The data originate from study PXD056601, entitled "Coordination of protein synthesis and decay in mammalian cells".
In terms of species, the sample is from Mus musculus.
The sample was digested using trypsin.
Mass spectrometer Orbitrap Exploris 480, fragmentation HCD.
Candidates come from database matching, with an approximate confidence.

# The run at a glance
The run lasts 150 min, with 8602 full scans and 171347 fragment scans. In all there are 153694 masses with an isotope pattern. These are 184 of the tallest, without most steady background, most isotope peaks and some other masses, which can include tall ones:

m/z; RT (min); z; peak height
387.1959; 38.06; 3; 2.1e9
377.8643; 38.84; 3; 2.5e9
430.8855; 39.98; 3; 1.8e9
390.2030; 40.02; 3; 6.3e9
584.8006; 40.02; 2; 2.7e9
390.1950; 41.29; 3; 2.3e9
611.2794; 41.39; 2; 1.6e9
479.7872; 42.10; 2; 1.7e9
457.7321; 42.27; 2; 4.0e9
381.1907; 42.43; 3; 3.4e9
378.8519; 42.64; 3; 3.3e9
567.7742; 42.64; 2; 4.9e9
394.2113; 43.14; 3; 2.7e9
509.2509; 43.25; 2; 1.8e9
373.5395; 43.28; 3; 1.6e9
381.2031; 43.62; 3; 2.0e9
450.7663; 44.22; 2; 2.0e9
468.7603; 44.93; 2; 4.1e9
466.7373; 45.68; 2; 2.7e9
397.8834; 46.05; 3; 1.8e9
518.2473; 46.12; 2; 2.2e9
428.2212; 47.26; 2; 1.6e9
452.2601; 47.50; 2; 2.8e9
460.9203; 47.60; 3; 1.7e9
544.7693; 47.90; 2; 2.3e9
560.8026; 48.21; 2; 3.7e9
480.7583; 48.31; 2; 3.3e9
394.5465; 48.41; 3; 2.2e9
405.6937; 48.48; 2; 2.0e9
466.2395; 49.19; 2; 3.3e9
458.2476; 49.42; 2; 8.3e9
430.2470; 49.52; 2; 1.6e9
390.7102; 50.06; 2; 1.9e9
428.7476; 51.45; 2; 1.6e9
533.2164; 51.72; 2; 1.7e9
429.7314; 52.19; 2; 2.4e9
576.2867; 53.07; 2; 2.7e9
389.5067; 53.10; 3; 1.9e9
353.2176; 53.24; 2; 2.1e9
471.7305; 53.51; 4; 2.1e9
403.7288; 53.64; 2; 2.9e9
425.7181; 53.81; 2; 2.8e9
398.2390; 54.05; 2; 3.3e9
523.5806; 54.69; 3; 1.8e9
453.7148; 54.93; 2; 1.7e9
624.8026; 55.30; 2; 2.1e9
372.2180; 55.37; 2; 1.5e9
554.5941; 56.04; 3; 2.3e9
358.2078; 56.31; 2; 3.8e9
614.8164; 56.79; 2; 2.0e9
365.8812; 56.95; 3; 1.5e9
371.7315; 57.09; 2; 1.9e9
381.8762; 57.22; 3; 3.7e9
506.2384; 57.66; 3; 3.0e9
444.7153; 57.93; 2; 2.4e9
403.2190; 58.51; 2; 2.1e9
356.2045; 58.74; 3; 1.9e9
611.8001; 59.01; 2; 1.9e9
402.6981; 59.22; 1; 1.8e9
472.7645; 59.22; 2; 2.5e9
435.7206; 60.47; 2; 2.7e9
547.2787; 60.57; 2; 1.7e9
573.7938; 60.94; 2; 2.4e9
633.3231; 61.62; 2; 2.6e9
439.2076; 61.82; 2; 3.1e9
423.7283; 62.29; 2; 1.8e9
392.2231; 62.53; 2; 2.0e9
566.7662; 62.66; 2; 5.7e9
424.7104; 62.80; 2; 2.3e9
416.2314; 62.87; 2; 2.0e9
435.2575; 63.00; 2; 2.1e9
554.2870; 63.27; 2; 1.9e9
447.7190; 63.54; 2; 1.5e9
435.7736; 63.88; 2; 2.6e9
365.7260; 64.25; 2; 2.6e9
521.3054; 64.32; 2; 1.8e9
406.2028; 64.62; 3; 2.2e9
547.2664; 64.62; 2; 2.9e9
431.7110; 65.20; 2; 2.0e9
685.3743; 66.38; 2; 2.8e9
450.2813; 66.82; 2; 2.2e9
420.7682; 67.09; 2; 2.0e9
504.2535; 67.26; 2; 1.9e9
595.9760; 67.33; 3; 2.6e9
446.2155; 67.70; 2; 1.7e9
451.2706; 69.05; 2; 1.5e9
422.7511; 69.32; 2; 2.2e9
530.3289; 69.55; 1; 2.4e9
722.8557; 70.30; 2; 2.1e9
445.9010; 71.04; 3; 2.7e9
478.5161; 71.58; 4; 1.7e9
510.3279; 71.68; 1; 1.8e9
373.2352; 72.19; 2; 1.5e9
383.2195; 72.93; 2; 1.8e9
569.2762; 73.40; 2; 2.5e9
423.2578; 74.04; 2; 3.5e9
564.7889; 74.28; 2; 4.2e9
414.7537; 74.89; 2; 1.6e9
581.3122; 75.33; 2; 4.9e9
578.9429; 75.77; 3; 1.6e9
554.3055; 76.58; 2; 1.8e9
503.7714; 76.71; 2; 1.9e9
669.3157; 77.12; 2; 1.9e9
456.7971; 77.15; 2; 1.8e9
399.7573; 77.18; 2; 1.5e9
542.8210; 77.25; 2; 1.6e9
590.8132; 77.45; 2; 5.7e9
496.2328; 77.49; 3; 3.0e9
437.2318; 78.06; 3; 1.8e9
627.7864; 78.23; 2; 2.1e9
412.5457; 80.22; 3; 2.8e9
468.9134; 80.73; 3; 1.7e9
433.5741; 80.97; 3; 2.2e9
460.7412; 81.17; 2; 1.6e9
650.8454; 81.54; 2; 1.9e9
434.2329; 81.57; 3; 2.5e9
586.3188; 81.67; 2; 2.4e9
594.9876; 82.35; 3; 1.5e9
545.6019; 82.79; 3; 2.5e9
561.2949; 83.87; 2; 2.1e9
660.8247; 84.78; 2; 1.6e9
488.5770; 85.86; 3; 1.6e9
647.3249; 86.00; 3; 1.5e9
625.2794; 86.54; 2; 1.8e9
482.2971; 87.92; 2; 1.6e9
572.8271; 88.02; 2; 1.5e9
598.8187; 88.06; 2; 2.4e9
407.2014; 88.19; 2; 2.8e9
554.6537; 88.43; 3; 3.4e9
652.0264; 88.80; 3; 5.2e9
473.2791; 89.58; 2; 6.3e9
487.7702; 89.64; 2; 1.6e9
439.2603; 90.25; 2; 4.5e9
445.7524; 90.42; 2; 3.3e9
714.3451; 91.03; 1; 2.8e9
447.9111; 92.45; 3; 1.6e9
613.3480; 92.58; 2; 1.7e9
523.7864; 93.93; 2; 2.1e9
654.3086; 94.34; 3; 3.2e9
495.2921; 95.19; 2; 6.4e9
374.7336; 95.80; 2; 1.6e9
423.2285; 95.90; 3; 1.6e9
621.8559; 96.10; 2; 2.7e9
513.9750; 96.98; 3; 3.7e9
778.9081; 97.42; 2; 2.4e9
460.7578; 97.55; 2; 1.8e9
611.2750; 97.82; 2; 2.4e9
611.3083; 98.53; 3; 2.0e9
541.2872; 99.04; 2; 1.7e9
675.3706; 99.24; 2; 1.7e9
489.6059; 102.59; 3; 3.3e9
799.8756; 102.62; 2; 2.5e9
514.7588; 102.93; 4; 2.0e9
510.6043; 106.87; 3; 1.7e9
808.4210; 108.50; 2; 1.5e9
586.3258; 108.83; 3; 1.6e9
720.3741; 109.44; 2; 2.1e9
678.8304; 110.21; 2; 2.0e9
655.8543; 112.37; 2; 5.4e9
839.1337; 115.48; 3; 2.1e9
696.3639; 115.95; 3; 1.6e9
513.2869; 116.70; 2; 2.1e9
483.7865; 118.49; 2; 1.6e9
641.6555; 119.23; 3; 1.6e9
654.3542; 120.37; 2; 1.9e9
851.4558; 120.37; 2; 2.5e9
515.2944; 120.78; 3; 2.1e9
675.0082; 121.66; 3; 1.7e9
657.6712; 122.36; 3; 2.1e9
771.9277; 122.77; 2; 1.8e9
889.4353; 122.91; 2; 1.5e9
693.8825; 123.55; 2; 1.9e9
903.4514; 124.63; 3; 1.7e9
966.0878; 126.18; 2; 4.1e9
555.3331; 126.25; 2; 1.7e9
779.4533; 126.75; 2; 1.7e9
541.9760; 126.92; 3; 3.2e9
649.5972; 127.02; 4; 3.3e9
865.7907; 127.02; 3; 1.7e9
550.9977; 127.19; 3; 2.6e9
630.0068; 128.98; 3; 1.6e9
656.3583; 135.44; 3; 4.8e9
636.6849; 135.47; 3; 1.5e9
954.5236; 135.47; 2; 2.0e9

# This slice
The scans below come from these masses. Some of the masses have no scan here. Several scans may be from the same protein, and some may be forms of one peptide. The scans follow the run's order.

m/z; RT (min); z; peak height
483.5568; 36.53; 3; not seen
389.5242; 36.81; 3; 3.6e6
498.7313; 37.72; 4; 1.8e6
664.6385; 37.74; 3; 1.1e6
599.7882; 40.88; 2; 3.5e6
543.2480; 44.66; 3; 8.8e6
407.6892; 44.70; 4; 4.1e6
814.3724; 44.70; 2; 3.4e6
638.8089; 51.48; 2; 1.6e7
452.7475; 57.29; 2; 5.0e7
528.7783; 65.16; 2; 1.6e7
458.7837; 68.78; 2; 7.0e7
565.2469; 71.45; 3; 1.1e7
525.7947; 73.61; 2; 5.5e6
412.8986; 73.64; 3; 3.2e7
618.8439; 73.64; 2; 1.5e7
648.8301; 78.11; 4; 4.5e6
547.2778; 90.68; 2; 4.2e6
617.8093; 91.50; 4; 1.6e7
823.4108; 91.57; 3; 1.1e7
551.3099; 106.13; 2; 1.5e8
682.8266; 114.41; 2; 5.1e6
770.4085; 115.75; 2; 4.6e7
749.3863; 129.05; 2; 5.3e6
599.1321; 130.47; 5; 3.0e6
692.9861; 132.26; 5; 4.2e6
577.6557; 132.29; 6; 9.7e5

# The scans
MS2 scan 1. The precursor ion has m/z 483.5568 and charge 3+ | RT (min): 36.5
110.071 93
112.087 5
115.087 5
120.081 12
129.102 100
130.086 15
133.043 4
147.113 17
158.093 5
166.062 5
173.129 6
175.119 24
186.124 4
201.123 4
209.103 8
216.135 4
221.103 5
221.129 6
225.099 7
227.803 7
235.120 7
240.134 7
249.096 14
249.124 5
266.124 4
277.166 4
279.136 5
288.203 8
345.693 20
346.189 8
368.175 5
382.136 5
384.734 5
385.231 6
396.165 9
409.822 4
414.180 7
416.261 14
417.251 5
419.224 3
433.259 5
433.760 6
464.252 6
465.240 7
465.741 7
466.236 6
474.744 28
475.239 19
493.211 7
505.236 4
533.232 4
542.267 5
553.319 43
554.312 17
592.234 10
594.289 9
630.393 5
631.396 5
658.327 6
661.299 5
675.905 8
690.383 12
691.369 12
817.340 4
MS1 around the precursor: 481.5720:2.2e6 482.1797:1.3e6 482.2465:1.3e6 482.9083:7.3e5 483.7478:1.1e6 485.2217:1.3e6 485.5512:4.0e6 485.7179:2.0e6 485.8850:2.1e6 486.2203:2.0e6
Identified fragments: y1-H2O (129.10) | immonium H (110.07) | y1 (147.11) | y1-NH3 (130.09) | immonium F (120.08) | internal GSHN (396.17) | y9++ (493.21) | b4 (464.25) | y5 (542.27) | immonium C(cam) (133.04) | b2 (216.14)
Proposed sequence: SKTFPAC(+57.02)DGSHNK [0.90]

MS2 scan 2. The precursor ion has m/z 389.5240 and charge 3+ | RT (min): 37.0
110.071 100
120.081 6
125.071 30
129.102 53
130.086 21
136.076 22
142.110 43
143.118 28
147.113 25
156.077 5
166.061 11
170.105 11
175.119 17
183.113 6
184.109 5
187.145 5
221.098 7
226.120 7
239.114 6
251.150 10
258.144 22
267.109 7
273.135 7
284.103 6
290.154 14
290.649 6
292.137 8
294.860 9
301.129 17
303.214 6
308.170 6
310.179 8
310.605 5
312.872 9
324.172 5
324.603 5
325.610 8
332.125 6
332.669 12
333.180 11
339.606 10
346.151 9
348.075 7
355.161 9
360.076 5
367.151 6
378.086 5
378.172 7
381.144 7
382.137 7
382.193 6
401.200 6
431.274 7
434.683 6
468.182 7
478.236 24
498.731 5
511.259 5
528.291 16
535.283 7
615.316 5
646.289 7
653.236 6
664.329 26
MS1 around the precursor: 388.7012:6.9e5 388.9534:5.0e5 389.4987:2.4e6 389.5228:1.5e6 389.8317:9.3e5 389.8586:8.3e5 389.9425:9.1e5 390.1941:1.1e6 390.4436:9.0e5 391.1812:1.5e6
Identified fragments: immonium H (110.07) | y1-H2O (129.10) | y5 (664.33) | y1 (147.11) | y8++ (478.24) | immonium Y (136.08) | y1-NH3 (130.09) | y5++ (332.67) | internal PQE (355.16) | b6-NH3++ (292.14) | y2 (310.18) | y6++ (401.20) | a2 (184.11)
Proposed sequence: NPPGHPQEYK [0.99]

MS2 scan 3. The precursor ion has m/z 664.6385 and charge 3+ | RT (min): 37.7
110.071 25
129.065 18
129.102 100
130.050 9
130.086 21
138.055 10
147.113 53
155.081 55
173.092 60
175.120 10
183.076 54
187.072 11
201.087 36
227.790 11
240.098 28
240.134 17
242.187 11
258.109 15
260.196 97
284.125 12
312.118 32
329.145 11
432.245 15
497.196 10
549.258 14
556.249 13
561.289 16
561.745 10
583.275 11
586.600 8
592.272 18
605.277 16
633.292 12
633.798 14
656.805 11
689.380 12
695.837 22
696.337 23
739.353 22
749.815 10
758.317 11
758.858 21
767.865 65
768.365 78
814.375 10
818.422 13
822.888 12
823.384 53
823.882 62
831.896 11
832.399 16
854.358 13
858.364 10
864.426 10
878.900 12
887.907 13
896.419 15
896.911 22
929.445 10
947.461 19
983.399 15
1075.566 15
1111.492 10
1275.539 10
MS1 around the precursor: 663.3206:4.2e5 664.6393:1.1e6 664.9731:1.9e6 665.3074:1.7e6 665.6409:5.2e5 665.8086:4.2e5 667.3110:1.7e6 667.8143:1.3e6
Identified fragments: y1-H2O (129.10) | y2 (260.20) | y14++ isotope (768.37) | y14++ (767.87) | y15-NH3++ isotope (823.88) | a2 (173.09) | b2-H2O (183.08) | y1 (147.11) | y15-NH3++ (823.38) | b2 (201.09) | b3-H2O (312.12) | internal EQ-H2O (240.10) | y12++ isotope (696.34) | y12++ (695.84) | y13++ (739.35) | y14-H2O++ (758.86) | y1-NH3 (130.09) | y8 (947.46) | y5 (561.29) | y15++ isotope (832.40) | y4 (432.25) | y16++ (896.42) | internal EQ (258.11) | y9 (1075.57) | y7 (818.42) | y16-NH3++ (887.91) | y6 (689.38) | y15-H2O++ (822.89) | internal AEQ (329.15) | y2-H2O (242.19) | internal GE (187.07) | y15++ (831.90) | b5-H2O (497.20) | y8-H2O (929.45)
Proposed sequence: EAEQGSGEEKEEKEGDLK [0.99]

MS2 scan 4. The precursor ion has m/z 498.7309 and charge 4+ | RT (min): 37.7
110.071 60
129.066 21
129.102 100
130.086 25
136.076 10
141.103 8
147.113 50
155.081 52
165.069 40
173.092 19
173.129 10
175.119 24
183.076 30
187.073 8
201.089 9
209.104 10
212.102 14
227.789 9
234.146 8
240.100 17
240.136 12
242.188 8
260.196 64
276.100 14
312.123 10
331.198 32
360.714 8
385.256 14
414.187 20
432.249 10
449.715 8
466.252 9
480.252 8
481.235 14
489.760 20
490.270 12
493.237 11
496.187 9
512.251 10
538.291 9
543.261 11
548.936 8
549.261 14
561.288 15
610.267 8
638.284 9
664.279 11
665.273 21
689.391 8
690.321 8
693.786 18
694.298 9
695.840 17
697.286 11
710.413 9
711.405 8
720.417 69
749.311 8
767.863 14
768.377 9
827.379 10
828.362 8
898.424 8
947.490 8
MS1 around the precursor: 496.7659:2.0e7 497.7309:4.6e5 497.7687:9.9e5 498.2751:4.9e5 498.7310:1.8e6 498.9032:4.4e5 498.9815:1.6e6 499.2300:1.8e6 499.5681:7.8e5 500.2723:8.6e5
The same neutral mass as scan 3, in a different charge state and at about the same time. The peaks in common include scan 3's b2, y1, y2, y4, y5, y6, y12++ and y14++.
Identified fragments: y1-H2O (129.10) | y2 (260.20) | y1 (147.11) | b2-H2O (183.08) | y1-NH3 (130.09) | a2 (173.09) | y12++ (695.84) | y5 (561.29) | y14++ (767.86) | y13+++ (493.24) | y4 (432.25) | y14+++ (512.25) | b3-H2O (312.12) | b2 (201.09) | y9++ (538.29) | y2-H2O (242.19) | y6 (689.39)
Proposed sequence: EAEQGSGEEKEEKEGDLK [0.99]

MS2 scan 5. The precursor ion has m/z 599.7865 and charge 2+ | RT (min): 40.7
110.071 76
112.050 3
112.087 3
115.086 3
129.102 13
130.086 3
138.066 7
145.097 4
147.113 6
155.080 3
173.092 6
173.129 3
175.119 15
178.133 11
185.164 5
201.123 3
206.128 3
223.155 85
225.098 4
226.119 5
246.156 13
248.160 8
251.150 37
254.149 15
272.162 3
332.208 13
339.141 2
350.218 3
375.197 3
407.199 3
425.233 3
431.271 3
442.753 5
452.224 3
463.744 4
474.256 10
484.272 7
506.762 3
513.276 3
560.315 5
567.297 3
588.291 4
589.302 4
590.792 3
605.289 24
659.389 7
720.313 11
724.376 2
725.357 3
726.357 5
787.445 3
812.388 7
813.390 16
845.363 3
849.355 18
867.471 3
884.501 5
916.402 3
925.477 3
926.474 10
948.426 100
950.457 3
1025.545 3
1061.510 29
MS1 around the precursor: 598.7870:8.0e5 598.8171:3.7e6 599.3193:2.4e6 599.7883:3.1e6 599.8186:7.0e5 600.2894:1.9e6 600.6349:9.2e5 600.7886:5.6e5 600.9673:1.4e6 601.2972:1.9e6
Identified fragments: y8 (948.43) | a2 (223.16) | immonium H (110.07) | b2 (251.15) | y9 (1061.51) | y5 (605.29) | y7 (849.36) | y1 (175.12) | y2 (246.16) | b3-H2O (332.21) | y6 (720.31) | y3 (375.20) | b3 (350.22) | immonium R-NH3 (112.09)
Proposed sequence: HIVEDTEEAR [0.99]

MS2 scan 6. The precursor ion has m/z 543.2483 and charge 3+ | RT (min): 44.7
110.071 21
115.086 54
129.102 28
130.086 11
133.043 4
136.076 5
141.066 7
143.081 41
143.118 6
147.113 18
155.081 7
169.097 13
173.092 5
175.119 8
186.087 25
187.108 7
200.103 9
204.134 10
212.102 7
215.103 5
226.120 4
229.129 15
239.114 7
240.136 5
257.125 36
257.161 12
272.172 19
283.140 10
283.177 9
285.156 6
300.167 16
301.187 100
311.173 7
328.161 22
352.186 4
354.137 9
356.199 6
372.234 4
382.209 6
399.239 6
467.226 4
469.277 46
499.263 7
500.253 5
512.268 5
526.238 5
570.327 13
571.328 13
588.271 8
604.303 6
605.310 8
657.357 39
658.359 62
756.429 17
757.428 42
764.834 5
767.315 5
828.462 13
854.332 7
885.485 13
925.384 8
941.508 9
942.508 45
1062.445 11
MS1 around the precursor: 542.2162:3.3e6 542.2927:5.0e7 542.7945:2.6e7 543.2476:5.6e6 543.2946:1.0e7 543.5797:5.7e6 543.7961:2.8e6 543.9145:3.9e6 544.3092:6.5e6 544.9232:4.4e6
Identified fragments: y1-H2O (129.10) | immonium H (110.07) | y1 (147.11) | y2-H2O (257.16) | y9 (1062.45) | y1-NH3 (130.09) | y8 (925.38) | y10++ (588.27) | a2 (187.11) | y6 (767.32) | b2 (215.10) | y13++ (764.83) | b6++ (352.19) | immonium C(cam) (133.04)
Proposed sequence: VDTHIHASSC(+57.02)MNQK [0.90]
Likely co-fragmented peptide: AAGGAVSTPAPGK (2+), giving b2 (143.08) | b3 (200.10) | y2 (204.13) | b4 (257.13) | y3 (301.19) | b5 (328.16) | y5 (469.28) | y6 (570.33) | y7 (657.36) | y8 (756.43) | y11 (941.51)

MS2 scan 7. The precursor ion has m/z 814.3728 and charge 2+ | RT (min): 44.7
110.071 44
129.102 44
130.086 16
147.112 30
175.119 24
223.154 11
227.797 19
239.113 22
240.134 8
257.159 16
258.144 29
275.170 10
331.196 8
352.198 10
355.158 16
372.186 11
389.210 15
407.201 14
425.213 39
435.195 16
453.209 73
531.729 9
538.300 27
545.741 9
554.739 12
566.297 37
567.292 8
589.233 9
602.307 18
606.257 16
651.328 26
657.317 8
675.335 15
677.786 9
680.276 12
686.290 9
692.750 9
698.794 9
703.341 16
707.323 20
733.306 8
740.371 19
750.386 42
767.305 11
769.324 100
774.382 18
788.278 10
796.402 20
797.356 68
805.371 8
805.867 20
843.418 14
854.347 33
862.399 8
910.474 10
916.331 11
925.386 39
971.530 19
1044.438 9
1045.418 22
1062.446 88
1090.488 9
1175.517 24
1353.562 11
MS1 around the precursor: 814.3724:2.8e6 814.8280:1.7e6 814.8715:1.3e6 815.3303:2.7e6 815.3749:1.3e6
Same neutral mass as scan 6, at another charge and at about the same time. Recurring here: that scan's y1, y6, y8 and y9.
Identified fragments: y9 (1062.45) | b4 (453.21) | immonium H (110.07) | y1-H2O (129.10) | a4 (425.21) | y8 (925.39) | b5 (566.30) | y7 (854.35) | y1 (147.11) | y2-NH3 (258.14) | a5 (538.30) | y10 (1175.52) | y9-NH3 (1045.42) | internal TH (239.11) | y12++ (707.32) | precursor-NH3++ (805.87) | b7 (774.38) | b6 (703.34) | b4-H2O (435.20) | y2-H2O (257.16) | y1-NH3 (130.09) | y3 (389.21) | b8-H2O (843.42) | y5 (680.28) | b10++ (554.74) | y6 (767.31) | b12 (1353.56) | y3-NH3 (372.19) | internal THI (352.20) | y2 (275.17) | b10-H2O (1090.49) | y9++ (531.73) | b10-H2O++ (545.74) | y9-H2O (1044.44) | precursor-H2O++ (805.37)
Proposed sequence: VDTHIHASSC(+57.02)MNQK [0.99]

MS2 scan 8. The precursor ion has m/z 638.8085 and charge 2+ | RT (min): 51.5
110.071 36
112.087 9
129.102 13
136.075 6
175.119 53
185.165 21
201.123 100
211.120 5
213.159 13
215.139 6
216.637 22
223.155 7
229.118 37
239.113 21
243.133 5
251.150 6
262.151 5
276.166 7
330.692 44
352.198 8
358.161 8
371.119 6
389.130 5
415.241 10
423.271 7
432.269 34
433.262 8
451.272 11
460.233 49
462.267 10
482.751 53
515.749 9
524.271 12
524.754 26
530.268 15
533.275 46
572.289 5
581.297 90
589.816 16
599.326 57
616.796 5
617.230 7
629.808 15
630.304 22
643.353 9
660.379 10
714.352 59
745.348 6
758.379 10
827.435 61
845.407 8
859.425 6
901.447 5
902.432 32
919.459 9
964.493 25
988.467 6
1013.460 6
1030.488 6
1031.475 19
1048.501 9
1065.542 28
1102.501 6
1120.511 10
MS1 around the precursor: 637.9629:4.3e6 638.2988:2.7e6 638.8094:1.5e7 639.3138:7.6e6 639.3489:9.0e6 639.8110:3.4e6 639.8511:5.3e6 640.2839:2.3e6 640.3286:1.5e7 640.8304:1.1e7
Identified fragments: a2 (201.12) | y10++ (581.30) | y1 (175.12) | y8++ (460.23) | y5++ (330.69) | b2 (229.12) | y3 (432.27) | y8-NH3 (902.43) | y9++ (524.75) | y9-NH3 (1031.48) | y4-NH3 (530.27) | precursor-H2O++ (629.81) | y3-NH3 (415.24) | y6-NH3 (758.38) | y5 (660.38) | y5-NH3 (643.35) | immonium R-NH3 (112.09) | y9 (1048.50) | y9-H2O++ (515.75) | y8 (919.46) | y7-NH3 (845.41) | b3 (358.16) | b10 (1102.50) | internal LE-CO (215.14) | y9-H2O (1030.49) | internal LE (243.13) | y8-H2O (901.45) | internal EGSD (389.13) | y10-H2O++ (572.29)
Proposed sequence: DLEGSDIDTRR [0.99]
Likely co-fragmented peptide: VLTHIDHSLSR (2+), giving b2 (213.16) | y2 (262.15) | y4 (462.27) | y5 (599.33) | y6 (714.35) | y7 (827.44) | y8 (964.49) | y9 (1065.54)

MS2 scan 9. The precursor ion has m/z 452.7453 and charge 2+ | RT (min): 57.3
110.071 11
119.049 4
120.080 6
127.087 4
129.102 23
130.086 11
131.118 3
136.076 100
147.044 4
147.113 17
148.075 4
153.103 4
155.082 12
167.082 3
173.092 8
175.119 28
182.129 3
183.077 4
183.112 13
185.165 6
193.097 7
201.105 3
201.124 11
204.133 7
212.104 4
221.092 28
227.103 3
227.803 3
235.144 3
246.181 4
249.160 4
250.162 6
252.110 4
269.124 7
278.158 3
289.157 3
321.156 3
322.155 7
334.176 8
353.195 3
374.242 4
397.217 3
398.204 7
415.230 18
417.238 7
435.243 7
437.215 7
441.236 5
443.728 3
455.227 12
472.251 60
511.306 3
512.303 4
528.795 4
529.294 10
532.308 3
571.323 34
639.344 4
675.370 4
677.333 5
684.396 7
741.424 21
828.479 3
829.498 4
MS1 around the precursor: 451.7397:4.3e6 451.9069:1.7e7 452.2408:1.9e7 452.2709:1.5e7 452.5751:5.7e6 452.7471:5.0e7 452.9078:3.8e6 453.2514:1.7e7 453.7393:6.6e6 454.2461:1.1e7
Identified fragments: immonium Y (136.08) | y5 (472.25) | y6 (571.32) | b2 (221.09) | y1-H2O (129.10) | y8 (741.42) | y4 (415.23) | y1 (147.11) | internal GP (155.08) | y5-NH3 (455.23) | y1-NH3 (130.09) | b3 (334.18) | y4-NH3 (398.20) | a2 (193.10) | y7 (684.40) | internal GPN (269.12) | y2 (204.13) | internal GP-CO (127.09) | internal PN (212.10) | y4-H2O (397.22)
Proposed sequence: YGLVGPNGK [0.99]

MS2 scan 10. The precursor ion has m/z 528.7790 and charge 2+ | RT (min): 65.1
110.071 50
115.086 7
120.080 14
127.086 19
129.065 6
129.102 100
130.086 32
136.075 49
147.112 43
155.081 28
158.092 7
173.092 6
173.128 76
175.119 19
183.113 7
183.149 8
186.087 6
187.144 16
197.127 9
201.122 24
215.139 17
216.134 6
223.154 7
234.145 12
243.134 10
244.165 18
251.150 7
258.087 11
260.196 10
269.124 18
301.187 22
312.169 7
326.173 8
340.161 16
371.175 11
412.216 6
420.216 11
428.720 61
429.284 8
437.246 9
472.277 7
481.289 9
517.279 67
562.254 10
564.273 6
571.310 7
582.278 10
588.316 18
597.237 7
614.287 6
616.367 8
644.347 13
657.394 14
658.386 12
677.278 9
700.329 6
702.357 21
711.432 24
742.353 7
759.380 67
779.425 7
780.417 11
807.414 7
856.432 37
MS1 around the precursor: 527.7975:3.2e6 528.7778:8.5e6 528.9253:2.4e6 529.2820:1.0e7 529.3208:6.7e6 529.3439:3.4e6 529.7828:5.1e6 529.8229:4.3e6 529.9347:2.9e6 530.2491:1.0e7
Identified fragments: y1-H2O (129.10) | a2 (173.13) | y7 (759.38) | y4 (517.28) | y8++ (428.72) | y1 (147.11) | y8 (856.43) | y1-NH3 (130.09) | internal PG (155.08) | b2 (201.12) | y6 (702.36) | internal PG-CO (127.09) | internal PGN (269.12) | y5 (588.32) | internal PGNA (340.16) | internal PC(+57.02)L (371.18) | y2 (260.20) | internal NA-CO (158.09) | y7-NH3 (742.35) | b2-H2O (183.11) | internal NA (186.09)
Proposed sequence: SLPGNAPC(+57.02)LK [0.99]
Likely co-fragmented peptide: RGPGLYYVDSEGNR (3+), giving y1 (175.12) | b5 (481.29) | y5 (562.25) | b6 (644.35) | y6 (677.28) | b7 (807.41)

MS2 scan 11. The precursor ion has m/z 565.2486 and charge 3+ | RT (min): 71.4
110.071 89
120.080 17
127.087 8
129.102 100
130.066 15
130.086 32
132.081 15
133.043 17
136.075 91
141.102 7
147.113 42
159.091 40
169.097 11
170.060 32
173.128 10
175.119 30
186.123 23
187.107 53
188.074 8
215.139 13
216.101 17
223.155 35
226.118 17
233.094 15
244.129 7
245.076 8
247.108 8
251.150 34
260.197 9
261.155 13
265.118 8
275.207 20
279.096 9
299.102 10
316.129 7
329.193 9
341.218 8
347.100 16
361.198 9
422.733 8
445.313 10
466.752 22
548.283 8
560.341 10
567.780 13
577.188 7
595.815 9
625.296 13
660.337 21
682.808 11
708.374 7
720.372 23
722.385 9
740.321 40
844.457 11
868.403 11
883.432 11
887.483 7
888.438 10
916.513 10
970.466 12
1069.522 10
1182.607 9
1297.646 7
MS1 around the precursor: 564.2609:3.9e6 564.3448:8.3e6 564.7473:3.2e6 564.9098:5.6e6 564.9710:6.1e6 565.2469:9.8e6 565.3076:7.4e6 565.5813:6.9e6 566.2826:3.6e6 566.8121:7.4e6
Identified fragments: a2 (187.11) | y12++ (740.32) | y1 (175.12) | y7++ (466.75) | y10++ (625.30) | y9++ (567.78) | y11++ (682.81) | y4 (548.28)
Proposed sequence: DVDDDSDERVLMER [0.99]
Likely co-fragmented peptide: WEYDESYC(+57.02)DAVKK (3+), giving y1 (147.11) | y2 (275.21) | b2 (316.13) | y4 (445.31) | y5 (560.34) | y6 (720.37) | y7 (883.43) | y8 (970.47)

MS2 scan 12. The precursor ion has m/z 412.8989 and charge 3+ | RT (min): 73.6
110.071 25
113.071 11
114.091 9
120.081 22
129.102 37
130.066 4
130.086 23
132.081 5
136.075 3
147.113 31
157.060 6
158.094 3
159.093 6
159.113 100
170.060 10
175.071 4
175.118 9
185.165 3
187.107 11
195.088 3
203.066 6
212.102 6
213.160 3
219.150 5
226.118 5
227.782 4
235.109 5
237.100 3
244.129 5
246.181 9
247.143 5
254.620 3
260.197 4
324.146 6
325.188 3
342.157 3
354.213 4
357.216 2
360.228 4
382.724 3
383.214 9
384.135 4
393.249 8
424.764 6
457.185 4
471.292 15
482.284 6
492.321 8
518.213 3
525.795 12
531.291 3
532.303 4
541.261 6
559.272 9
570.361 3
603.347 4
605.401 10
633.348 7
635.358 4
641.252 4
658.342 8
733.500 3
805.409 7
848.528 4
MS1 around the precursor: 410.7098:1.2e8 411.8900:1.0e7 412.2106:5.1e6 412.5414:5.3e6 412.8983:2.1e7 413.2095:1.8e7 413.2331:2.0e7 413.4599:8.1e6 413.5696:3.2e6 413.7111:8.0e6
Identified fragments: a2 (159.11) | y1-H2O (129.10) | y1 (147.11) | y1-NH3 (130.09) | immonium F (120.08) | y9++ (525.80) | b2 (187.11) | y5 (605.40) | y2 (246.18) | y4 (492.32) | y3 (393.25) | y7++ (424.76) | internal SD (203.07) | internal VF (247.14) | internal VF-CO (219.15) | internal DK (244.13) | internal LVF (360.23) | y7 (848.53) | internal SD-CO (175.07) | internal LV-CO (185.17) | internal LV (213.16) | y6 (733.50)
Proposed sequence: SVSDDKLVFVK [0.99]

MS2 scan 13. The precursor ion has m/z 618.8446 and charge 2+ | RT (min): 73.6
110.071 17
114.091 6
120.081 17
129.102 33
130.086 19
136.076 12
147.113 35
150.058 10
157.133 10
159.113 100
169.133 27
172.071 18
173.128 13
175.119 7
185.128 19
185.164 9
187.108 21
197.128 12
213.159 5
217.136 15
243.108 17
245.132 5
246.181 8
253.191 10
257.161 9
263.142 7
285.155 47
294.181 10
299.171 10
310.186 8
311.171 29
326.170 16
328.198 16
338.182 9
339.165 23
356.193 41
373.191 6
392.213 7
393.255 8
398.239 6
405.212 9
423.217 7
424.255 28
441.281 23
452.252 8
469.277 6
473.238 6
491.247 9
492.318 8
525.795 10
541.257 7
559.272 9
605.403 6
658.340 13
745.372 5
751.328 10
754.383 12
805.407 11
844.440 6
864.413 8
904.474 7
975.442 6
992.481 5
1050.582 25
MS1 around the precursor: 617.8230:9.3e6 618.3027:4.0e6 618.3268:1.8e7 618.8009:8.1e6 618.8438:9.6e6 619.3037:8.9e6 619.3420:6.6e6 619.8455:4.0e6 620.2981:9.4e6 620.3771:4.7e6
Same neutral mass as scan 12, at another charge and at about the same time. The peaks in common include that scan's b2, y1, y2, y4, y5 and y9++.
Identified fragments: a2 (159.11) | y1 (147.11) | y1-H2O (129.10) | y9 (1050.58) | b2 (187.11) | y1-NH3 (130.09) | immonium F (120.08) | y9++ (525.80) | y2 (246.18) | y4 (492.32) | b8 (844.44) | y5 (605.40) | b7++ (373.19) | b7 (745.37)
Proposed sequence: SVSDDKLVFVK [0.99]

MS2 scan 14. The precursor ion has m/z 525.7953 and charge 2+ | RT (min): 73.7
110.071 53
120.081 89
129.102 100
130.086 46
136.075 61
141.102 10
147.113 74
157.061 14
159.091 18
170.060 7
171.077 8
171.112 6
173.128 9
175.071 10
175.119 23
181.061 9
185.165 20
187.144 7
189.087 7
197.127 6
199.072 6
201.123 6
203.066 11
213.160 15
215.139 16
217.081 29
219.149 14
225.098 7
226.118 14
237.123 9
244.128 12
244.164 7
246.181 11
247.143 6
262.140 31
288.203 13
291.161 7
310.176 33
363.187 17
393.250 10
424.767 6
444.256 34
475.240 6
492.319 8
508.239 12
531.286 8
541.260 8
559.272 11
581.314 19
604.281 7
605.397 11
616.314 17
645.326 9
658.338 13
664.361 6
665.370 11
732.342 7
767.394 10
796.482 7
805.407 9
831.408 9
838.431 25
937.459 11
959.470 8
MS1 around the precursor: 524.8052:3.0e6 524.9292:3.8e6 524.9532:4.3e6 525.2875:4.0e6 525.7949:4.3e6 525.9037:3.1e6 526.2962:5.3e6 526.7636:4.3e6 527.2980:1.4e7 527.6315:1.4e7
Against scan 13, this peptide measures about 186.10 Da lighter. Recurring here: scan 13's y1, y2, y4 and y5. Shifted by that mass: scan 13's b7 to 559.27 (b5 here), b8 to 658.34 (b6 here).
Identified fragments: y1-H2O (129.10) | immonium F (120.08) | y1 (147.11) | y1-NH3 (130.09) | b6 (658.34) | y2 (246.18) | b2 (203.07) | y5 (605.40) | b5 (559.27) | a2 (175.07) | y3 (393.25) | b7 (805.41) | b5-H2O (541.26) | y4 (492.32) | y7++ (424.77)
Proposed sequence: SDDKLVFVK [0.99]

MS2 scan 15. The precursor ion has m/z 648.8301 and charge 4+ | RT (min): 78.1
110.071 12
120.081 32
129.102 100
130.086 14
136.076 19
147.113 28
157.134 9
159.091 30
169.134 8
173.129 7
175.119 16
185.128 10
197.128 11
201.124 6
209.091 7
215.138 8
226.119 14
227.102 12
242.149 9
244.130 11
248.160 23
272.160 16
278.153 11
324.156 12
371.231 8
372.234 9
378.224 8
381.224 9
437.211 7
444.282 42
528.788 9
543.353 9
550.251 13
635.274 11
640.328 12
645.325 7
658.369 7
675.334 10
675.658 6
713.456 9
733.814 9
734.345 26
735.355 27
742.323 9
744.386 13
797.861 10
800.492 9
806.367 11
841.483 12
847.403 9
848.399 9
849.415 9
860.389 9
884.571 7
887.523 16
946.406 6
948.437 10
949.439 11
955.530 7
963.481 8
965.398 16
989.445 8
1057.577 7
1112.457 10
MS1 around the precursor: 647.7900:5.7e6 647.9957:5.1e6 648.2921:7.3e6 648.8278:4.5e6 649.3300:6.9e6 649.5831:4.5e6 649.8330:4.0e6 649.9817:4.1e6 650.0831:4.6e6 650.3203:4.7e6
Identified fragments: y1-H2O (129.10) | immonium W (159.09) | y1 (147.11) | y1-NH3 (130.09) | y15++ (744.39) | b7 (806.37) | y13++ (658.37) | y8 (884.57)
Proposed sequence: QQPPEPEWIGDGEGTSPADKVVKK [0.60]; else something else [0.40]

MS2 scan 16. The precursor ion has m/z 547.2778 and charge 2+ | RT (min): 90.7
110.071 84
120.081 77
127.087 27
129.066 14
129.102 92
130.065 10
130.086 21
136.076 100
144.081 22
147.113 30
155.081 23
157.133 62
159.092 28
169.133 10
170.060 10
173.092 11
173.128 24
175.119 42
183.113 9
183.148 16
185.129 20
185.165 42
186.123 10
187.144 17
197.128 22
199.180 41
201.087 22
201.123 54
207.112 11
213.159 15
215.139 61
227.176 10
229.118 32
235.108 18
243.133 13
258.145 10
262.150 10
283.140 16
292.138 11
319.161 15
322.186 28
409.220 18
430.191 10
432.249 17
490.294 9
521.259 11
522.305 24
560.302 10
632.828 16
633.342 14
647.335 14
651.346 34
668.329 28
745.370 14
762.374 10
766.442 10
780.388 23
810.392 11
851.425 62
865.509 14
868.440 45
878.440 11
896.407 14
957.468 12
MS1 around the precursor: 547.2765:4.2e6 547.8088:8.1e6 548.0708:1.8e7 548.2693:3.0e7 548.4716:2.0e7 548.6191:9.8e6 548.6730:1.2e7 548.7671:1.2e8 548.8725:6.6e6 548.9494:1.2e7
Identified fragments: immonium F (120.08) | y7 (851.43) | a2 (215.14) | y1 (175.12) | y5 (651.35) | y4 (522.31) | y6 (780.39) | y3 (409.22) | y5-H2O (633.34) | b2 (243.13) | y2 (262.15) | y6-H2O (762.37)
Proposed sequence: EIAEELFSR [0.99]

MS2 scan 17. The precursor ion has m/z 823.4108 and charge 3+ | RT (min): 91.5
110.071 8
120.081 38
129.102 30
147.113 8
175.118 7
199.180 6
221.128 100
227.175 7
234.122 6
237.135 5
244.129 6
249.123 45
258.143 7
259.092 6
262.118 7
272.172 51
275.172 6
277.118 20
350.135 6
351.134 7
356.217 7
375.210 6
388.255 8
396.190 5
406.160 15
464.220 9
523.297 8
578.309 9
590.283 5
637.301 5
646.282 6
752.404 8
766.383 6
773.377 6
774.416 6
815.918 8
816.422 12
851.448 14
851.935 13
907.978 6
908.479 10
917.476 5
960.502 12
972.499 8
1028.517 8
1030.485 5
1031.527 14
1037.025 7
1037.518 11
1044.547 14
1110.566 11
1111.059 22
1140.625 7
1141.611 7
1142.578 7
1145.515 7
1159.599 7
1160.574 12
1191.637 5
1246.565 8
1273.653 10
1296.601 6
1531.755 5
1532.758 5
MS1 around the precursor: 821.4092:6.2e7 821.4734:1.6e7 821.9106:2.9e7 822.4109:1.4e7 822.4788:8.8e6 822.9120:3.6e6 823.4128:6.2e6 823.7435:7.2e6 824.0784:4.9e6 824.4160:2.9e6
Identified fragments: a2 (221.13) | b2 (249.12) | immonium F (120.08) | y1-H2O (129.10) | y19++ isotope (1111.06) | internal FE (277.12) | internal FEE (406.16) | y9 (1031.53) | y15++ (851.45) | y8 (960.50) | y14++ isotope (816.42) | y19++ (1110.57) | y18++ isotope (1037.52) | y16++ isotope (908.48) | y3 (388.26) | y17++ (972.50) | y18-NH3++ (1028.52) | y14++ (815.92) | y1 (147.11) | y2-NH3 (258.14) | y10 (1159.60) | y18++ (1037.03) | y10-NH3 (1142.58) | internal DK (244.13) | y16++ (907.98) | y13++ (766.38) | internal EE (259.09) | y2 (275.17) | b3 (396.19) | y13 isotope (1532.76) | y13 (1531.76)
Proposed sequence: TFFEELAVEDKQAGEEEKLQK [0.99]

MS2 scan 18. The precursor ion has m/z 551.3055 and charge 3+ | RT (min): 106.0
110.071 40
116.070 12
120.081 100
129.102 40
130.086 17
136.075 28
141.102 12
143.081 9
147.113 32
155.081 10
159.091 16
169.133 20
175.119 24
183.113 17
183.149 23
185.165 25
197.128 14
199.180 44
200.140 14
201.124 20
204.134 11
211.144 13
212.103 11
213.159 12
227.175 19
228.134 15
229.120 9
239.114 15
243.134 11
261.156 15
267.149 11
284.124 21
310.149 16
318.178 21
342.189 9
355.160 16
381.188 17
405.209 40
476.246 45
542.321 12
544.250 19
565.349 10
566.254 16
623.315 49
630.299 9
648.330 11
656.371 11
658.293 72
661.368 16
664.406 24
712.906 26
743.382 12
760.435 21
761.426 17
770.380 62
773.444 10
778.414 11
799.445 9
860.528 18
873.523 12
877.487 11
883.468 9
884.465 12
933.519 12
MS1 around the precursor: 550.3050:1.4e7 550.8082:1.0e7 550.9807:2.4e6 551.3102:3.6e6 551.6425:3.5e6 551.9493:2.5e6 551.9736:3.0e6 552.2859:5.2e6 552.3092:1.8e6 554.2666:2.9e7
Identified fragments: y1-H2O (129.10) | y1 (147.11) | immonium Y (136.08) | y15-H2O++ (760.44) | y1-NH3 (130.09) | b2 (228.13) | a2 (200.14) | b3-H2O (267.15)
Proposed sequence: NIGTTKKGIGPTYSSK [0.20]; else IEERKIALYELM(+15.99)K [0.05]; else something else [0.75]
The evidence is split between these peptides.
Likely co-fragmented peptide: THAAYNLLFFASGGGK (3+), giving y2 (204.13) | b2 (239.11) | y3 (261.16) | b3 (310.15) | y4 (318.18) | b4 (381.19) | y5 (405.21) | y6 (476.25) | b5 (544.25) | y7 (623.32) | b6 (658.29) | y8 (770.38) | y9 (883.47) | b8 (884.47)

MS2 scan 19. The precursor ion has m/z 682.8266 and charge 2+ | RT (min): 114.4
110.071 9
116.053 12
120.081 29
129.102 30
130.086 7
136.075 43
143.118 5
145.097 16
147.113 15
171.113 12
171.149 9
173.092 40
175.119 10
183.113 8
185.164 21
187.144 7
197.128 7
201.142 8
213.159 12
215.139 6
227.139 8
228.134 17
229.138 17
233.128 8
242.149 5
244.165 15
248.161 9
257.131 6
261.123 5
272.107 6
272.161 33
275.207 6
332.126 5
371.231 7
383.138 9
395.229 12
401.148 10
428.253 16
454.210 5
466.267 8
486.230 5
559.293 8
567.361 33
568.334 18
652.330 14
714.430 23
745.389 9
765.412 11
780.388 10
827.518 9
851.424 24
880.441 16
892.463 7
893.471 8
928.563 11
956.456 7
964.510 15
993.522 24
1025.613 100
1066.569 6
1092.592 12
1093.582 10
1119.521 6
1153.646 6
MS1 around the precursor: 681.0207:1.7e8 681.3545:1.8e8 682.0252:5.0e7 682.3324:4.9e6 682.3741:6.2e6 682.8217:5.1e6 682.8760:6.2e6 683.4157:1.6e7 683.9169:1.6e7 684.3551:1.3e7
Identified fragments: immonium F (120.08) | y7 (851.42) | y8 (964.51) | b3 (401.15) | y1 (175.12) | y6 (780.39) | b3-H2O (383.14) | b2 (272.11)
Proposed sequence: C(+39.99)KEIAEELFSR [0.40]; else something else [0.60]

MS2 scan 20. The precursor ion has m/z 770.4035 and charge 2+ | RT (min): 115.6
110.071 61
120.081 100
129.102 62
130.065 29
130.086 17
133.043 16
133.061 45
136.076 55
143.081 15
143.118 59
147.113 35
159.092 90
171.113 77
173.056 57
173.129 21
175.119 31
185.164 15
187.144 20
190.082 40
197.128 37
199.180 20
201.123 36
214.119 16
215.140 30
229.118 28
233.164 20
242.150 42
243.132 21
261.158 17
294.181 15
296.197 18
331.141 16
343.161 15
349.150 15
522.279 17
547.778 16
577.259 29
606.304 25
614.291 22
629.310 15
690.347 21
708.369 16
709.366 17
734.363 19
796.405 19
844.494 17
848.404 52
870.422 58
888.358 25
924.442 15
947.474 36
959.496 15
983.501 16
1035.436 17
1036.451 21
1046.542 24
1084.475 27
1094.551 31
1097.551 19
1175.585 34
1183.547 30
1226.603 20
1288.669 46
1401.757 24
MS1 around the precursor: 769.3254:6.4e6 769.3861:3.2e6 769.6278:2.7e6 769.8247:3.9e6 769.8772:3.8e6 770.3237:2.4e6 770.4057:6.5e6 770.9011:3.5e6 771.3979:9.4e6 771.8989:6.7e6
Identified fragments: y1-H2O (129.10) | y7 (870.42) | immonium Y (136.08) | b2-H2O (197.13) | y1 (147.11) | b2 (215.14) | a2 (187.14) | y10 (1226.60) | y9 (1097.55) | b3-H2O (296.20) | y1-NH3 (130.09) | y4 (522.28) | y8 (983.50)
Proposed sequence: LTVENIGYQMLMK [0.90]

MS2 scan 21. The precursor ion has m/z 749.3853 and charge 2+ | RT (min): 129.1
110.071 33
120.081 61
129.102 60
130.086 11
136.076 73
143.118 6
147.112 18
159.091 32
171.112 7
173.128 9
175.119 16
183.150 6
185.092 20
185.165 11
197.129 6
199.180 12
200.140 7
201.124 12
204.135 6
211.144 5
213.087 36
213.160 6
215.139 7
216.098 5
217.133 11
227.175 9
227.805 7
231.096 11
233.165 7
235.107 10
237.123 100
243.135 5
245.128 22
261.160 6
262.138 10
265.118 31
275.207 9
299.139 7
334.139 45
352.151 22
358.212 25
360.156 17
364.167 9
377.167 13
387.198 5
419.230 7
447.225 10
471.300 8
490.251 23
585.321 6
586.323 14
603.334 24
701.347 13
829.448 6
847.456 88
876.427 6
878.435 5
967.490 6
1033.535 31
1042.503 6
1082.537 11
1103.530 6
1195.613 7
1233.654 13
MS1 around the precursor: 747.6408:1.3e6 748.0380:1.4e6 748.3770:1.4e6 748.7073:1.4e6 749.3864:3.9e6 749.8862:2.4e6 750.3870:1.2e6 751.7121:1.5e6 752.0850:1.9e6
Identified fragments: a2 (237.12) | y7 (847.46) | immonium Y (136.08) | immonium F (120.08) | y1-H2O (129.10) | b3-H2O (334.14) | immonium W (159.09) | b2 (265.12) | y8 (1033.54) | internal PFL (358.21) | y5 (603.33) | y4 (490.25) | internal PF (245.13) | b3 (352.15) | y1 (147.11) | internal PFLLD (586.32) | y10 (1233.65) | internal PFLLDD (701.35) | y3 (377.17) | internal SL (201.12) | internal LL-CO (199.18) | y1-NH3 (130.09) | internal PF-CO (217.13) | b4-H2O (447.23) | y2 (262.14) | internal LL (227.18) | internal SL-CO (173.13) | internal PFLL (471.30) | internal FL-CO (233.17) | y7-H2O (829.45) | internal FL (261.16) | y5-H2O (585.32)
Proposed sequence: TYSLWPFLLDDK [0.99]

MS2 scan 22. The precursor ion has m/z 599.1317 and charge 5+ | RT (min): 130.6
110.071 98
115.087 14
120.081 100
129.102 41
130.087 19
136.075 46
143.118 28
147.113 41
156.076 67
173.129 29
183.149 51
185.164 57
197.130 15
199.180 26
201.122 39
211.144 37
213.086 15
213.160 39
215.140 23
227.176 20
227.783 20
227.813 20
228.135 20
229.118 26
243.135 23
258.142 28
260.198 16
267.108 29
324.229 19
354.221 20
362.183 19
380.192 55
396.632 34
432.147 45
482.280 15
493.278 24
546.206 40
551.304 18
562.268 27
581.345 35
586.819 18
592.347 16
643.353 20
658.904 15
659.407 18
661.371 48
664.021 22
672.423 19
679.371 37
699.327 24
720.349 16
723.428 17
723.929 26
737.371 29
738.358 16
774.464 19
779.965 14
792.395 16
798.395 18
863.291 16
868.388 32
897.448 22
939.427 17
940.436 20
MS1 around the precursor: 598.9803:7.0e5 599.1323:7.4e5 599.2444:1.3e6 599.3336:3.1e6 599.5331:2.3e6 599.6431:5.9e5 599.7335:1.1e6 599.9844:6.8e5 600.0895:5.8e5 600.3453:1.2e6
Identified fragments: immonium H (110.07) | y1 (156.08) | b3 (380.19) | b18+++ (661.37) | immonium Y (136.08) | b6 (679.37) | b2 (267.11) | y5 (562.27) | y6 (699.33) | b4 (493.28) | y18+++ (664.02) | y8 (897.45) | internal IPL (324.23) | b3-H2O (362.18) | b7-H2O (774.46) | y7 (798.40) | b5 (592.35)
Proposed sequence: EHLLVSIPLLISHLEAESIVVHTYAAH [0.90]

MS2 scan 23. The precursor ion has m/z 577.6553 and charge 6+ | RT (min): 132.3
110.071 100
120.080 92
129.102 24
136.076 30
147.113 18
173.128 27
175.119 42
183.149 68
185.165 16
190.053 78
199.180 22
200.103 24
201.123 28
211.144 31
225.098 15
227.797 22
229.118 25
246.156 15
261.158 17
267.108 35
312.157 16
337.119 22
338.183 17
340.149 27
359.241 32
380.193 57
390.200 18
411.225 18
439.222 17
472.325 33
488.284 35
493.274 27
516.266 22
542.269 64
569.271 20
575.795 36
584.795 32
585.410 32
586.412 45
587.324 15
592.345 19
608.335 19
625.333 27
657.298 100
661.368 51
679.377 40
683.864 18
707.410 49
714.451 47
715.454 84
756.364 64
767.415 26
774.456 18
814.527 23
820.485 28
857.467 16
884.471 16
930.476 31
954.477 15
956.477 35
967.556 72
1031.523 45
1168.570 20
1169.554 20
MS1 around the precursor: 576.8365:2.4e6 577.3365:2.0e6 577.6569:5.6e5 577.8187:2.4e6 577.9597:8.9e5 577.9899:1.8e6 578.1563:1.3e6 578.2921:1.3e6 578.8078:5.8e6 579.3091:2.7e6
Relative to scan 22, the neutral mass is about 469.27 Da heavier. Shared peaks include that scan's b2, b3, b4, b5, b6 and b18+++. Shifted by that mass: that scan's y5 to 1031.52 (y9 here).
Identified fragments: immonium H (110.07) | b3 (380.19) | b18+++ (661.37) | y9 (1031.52) | y1 (175.12) | b6 (679.38) | y10-H2O++ (575.80) | b2 (267.11) | y4 (488.28) | y10++ (584.80) | y8 (930.48) | immonium Y (136.08) | b4 (493.27) | y7 (767.42) | y9++ (516.27) | b5 (592.35) | b7-H2O (774.46) | y10+++ (390.20) | y12++ (683.86) | internal ISH (338.18)
Proposed sequence: EHLLVSIPLLISHLEAESIVVHTYAAHALER [0.90]

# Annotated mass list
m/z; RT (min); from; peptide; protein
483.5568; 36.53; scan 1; SKTFPAC(+57.02)DGSHNK; Cisd2
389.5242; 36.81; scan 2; NPPGHPQEYK; Ano6
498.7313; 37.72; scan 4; EAEQGSGEEKEEKEGDLK; Abcf1
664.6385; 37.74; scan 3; EAEQGSGEEKEEKEGDLK; Abcf1
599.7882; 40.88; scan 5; HIVEDTEEAR; Mtr
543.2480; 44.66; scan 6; VDTHIHASSC(+57.02)MNQK; Ampd2
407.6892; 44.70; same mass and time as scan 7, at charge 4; VDTHIHASSC(+57.02)MNQK; Ampd2
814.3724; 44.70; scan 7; VDTHIHASSC(+57.02)MNQK; Ampd2
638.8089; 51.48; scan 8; DLEGSDIDTRR; Cse1l
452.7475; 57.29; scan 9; YGLVGPNGK; Abcf1
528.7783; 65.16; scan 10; SLPGNAPC(+57.02)LK; Ampd2
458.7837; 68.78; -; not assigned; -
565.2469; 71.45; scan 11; DVDDDSDERVLMER; Abcf1
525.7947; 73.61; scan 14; SDDKLVFVK; Ano6
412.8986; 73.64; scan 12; SVSDDKLVFVK; Ano6
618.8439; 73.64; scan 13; SVSDDKLVFVK; Ano6
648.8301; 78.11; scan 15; QQPPEPEWIGDGEGTSPADKVVKK (uncertain); Abcf1, if the peptide is right
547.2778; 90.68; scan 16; EIAEELFSR; Ampd2
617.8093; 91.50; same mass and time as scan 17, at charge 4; TFFEELAVEDKQAGEEEKLQK; Abcf1
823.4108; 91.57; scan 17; TFFEELAVEDKQAGEEEKLQK; Abcf1
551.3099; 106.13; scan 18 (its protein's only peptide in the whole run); NIGTTKKGIGPTYSSK (only a guess); Adss1, if the peptide is right (rests on one peptide)
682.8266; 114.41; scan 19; C(+39.99)KEIAEELFSR (only a guess); Ampd2, if the peptide is right
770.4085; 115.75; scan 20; LTVENIGYQMLMK; Sugp1
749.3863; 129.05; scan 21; TYSLWPFLLDDK; Mtmr6
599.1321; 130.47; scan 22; EHLLVSIPLLISHLEAESIVVHTYAAH; Cse1l
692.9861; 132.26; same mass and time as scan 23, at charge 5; EHLLVSIPLLISHLEAESIVVHTYAAHALER; Cse1l
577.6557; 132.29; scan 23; EHLLVSIPLLISHLEAESIVVHTYAAHALER; Cse1l

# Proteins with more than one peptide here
- Scans 2, 12, 13 and 14: 3 peptides of Anoctamin-6 (Ano6, Q6P9J9). These scans cover residues 117-127 and 814-823 of its 911 residues.
- Scans 3, 4, 9, 11 and 17: 4 peptides of ATP-binding cassette sub-family F member 1 (Abcf1, Q6P542). These scans cover residues 40-60, 85-98, 220-237 and 324-332 of its 837 residues. Scan 15 may belong here too.
- Scans 6, 7, 10 and 16: 3 peptides of AMP deaminase 2 (Ampd2, Q9DBT5). These scans cover residues 45-54, 70-78 and 361-374 of its 824 residues. Scan 19 may belong here too.
- Scans 8, 22 and 23: 3 peptides of Exportin-2 (Cse1l, Q9ERK4). These scans cover residues 373-383 and 498-528 of its 971 residues.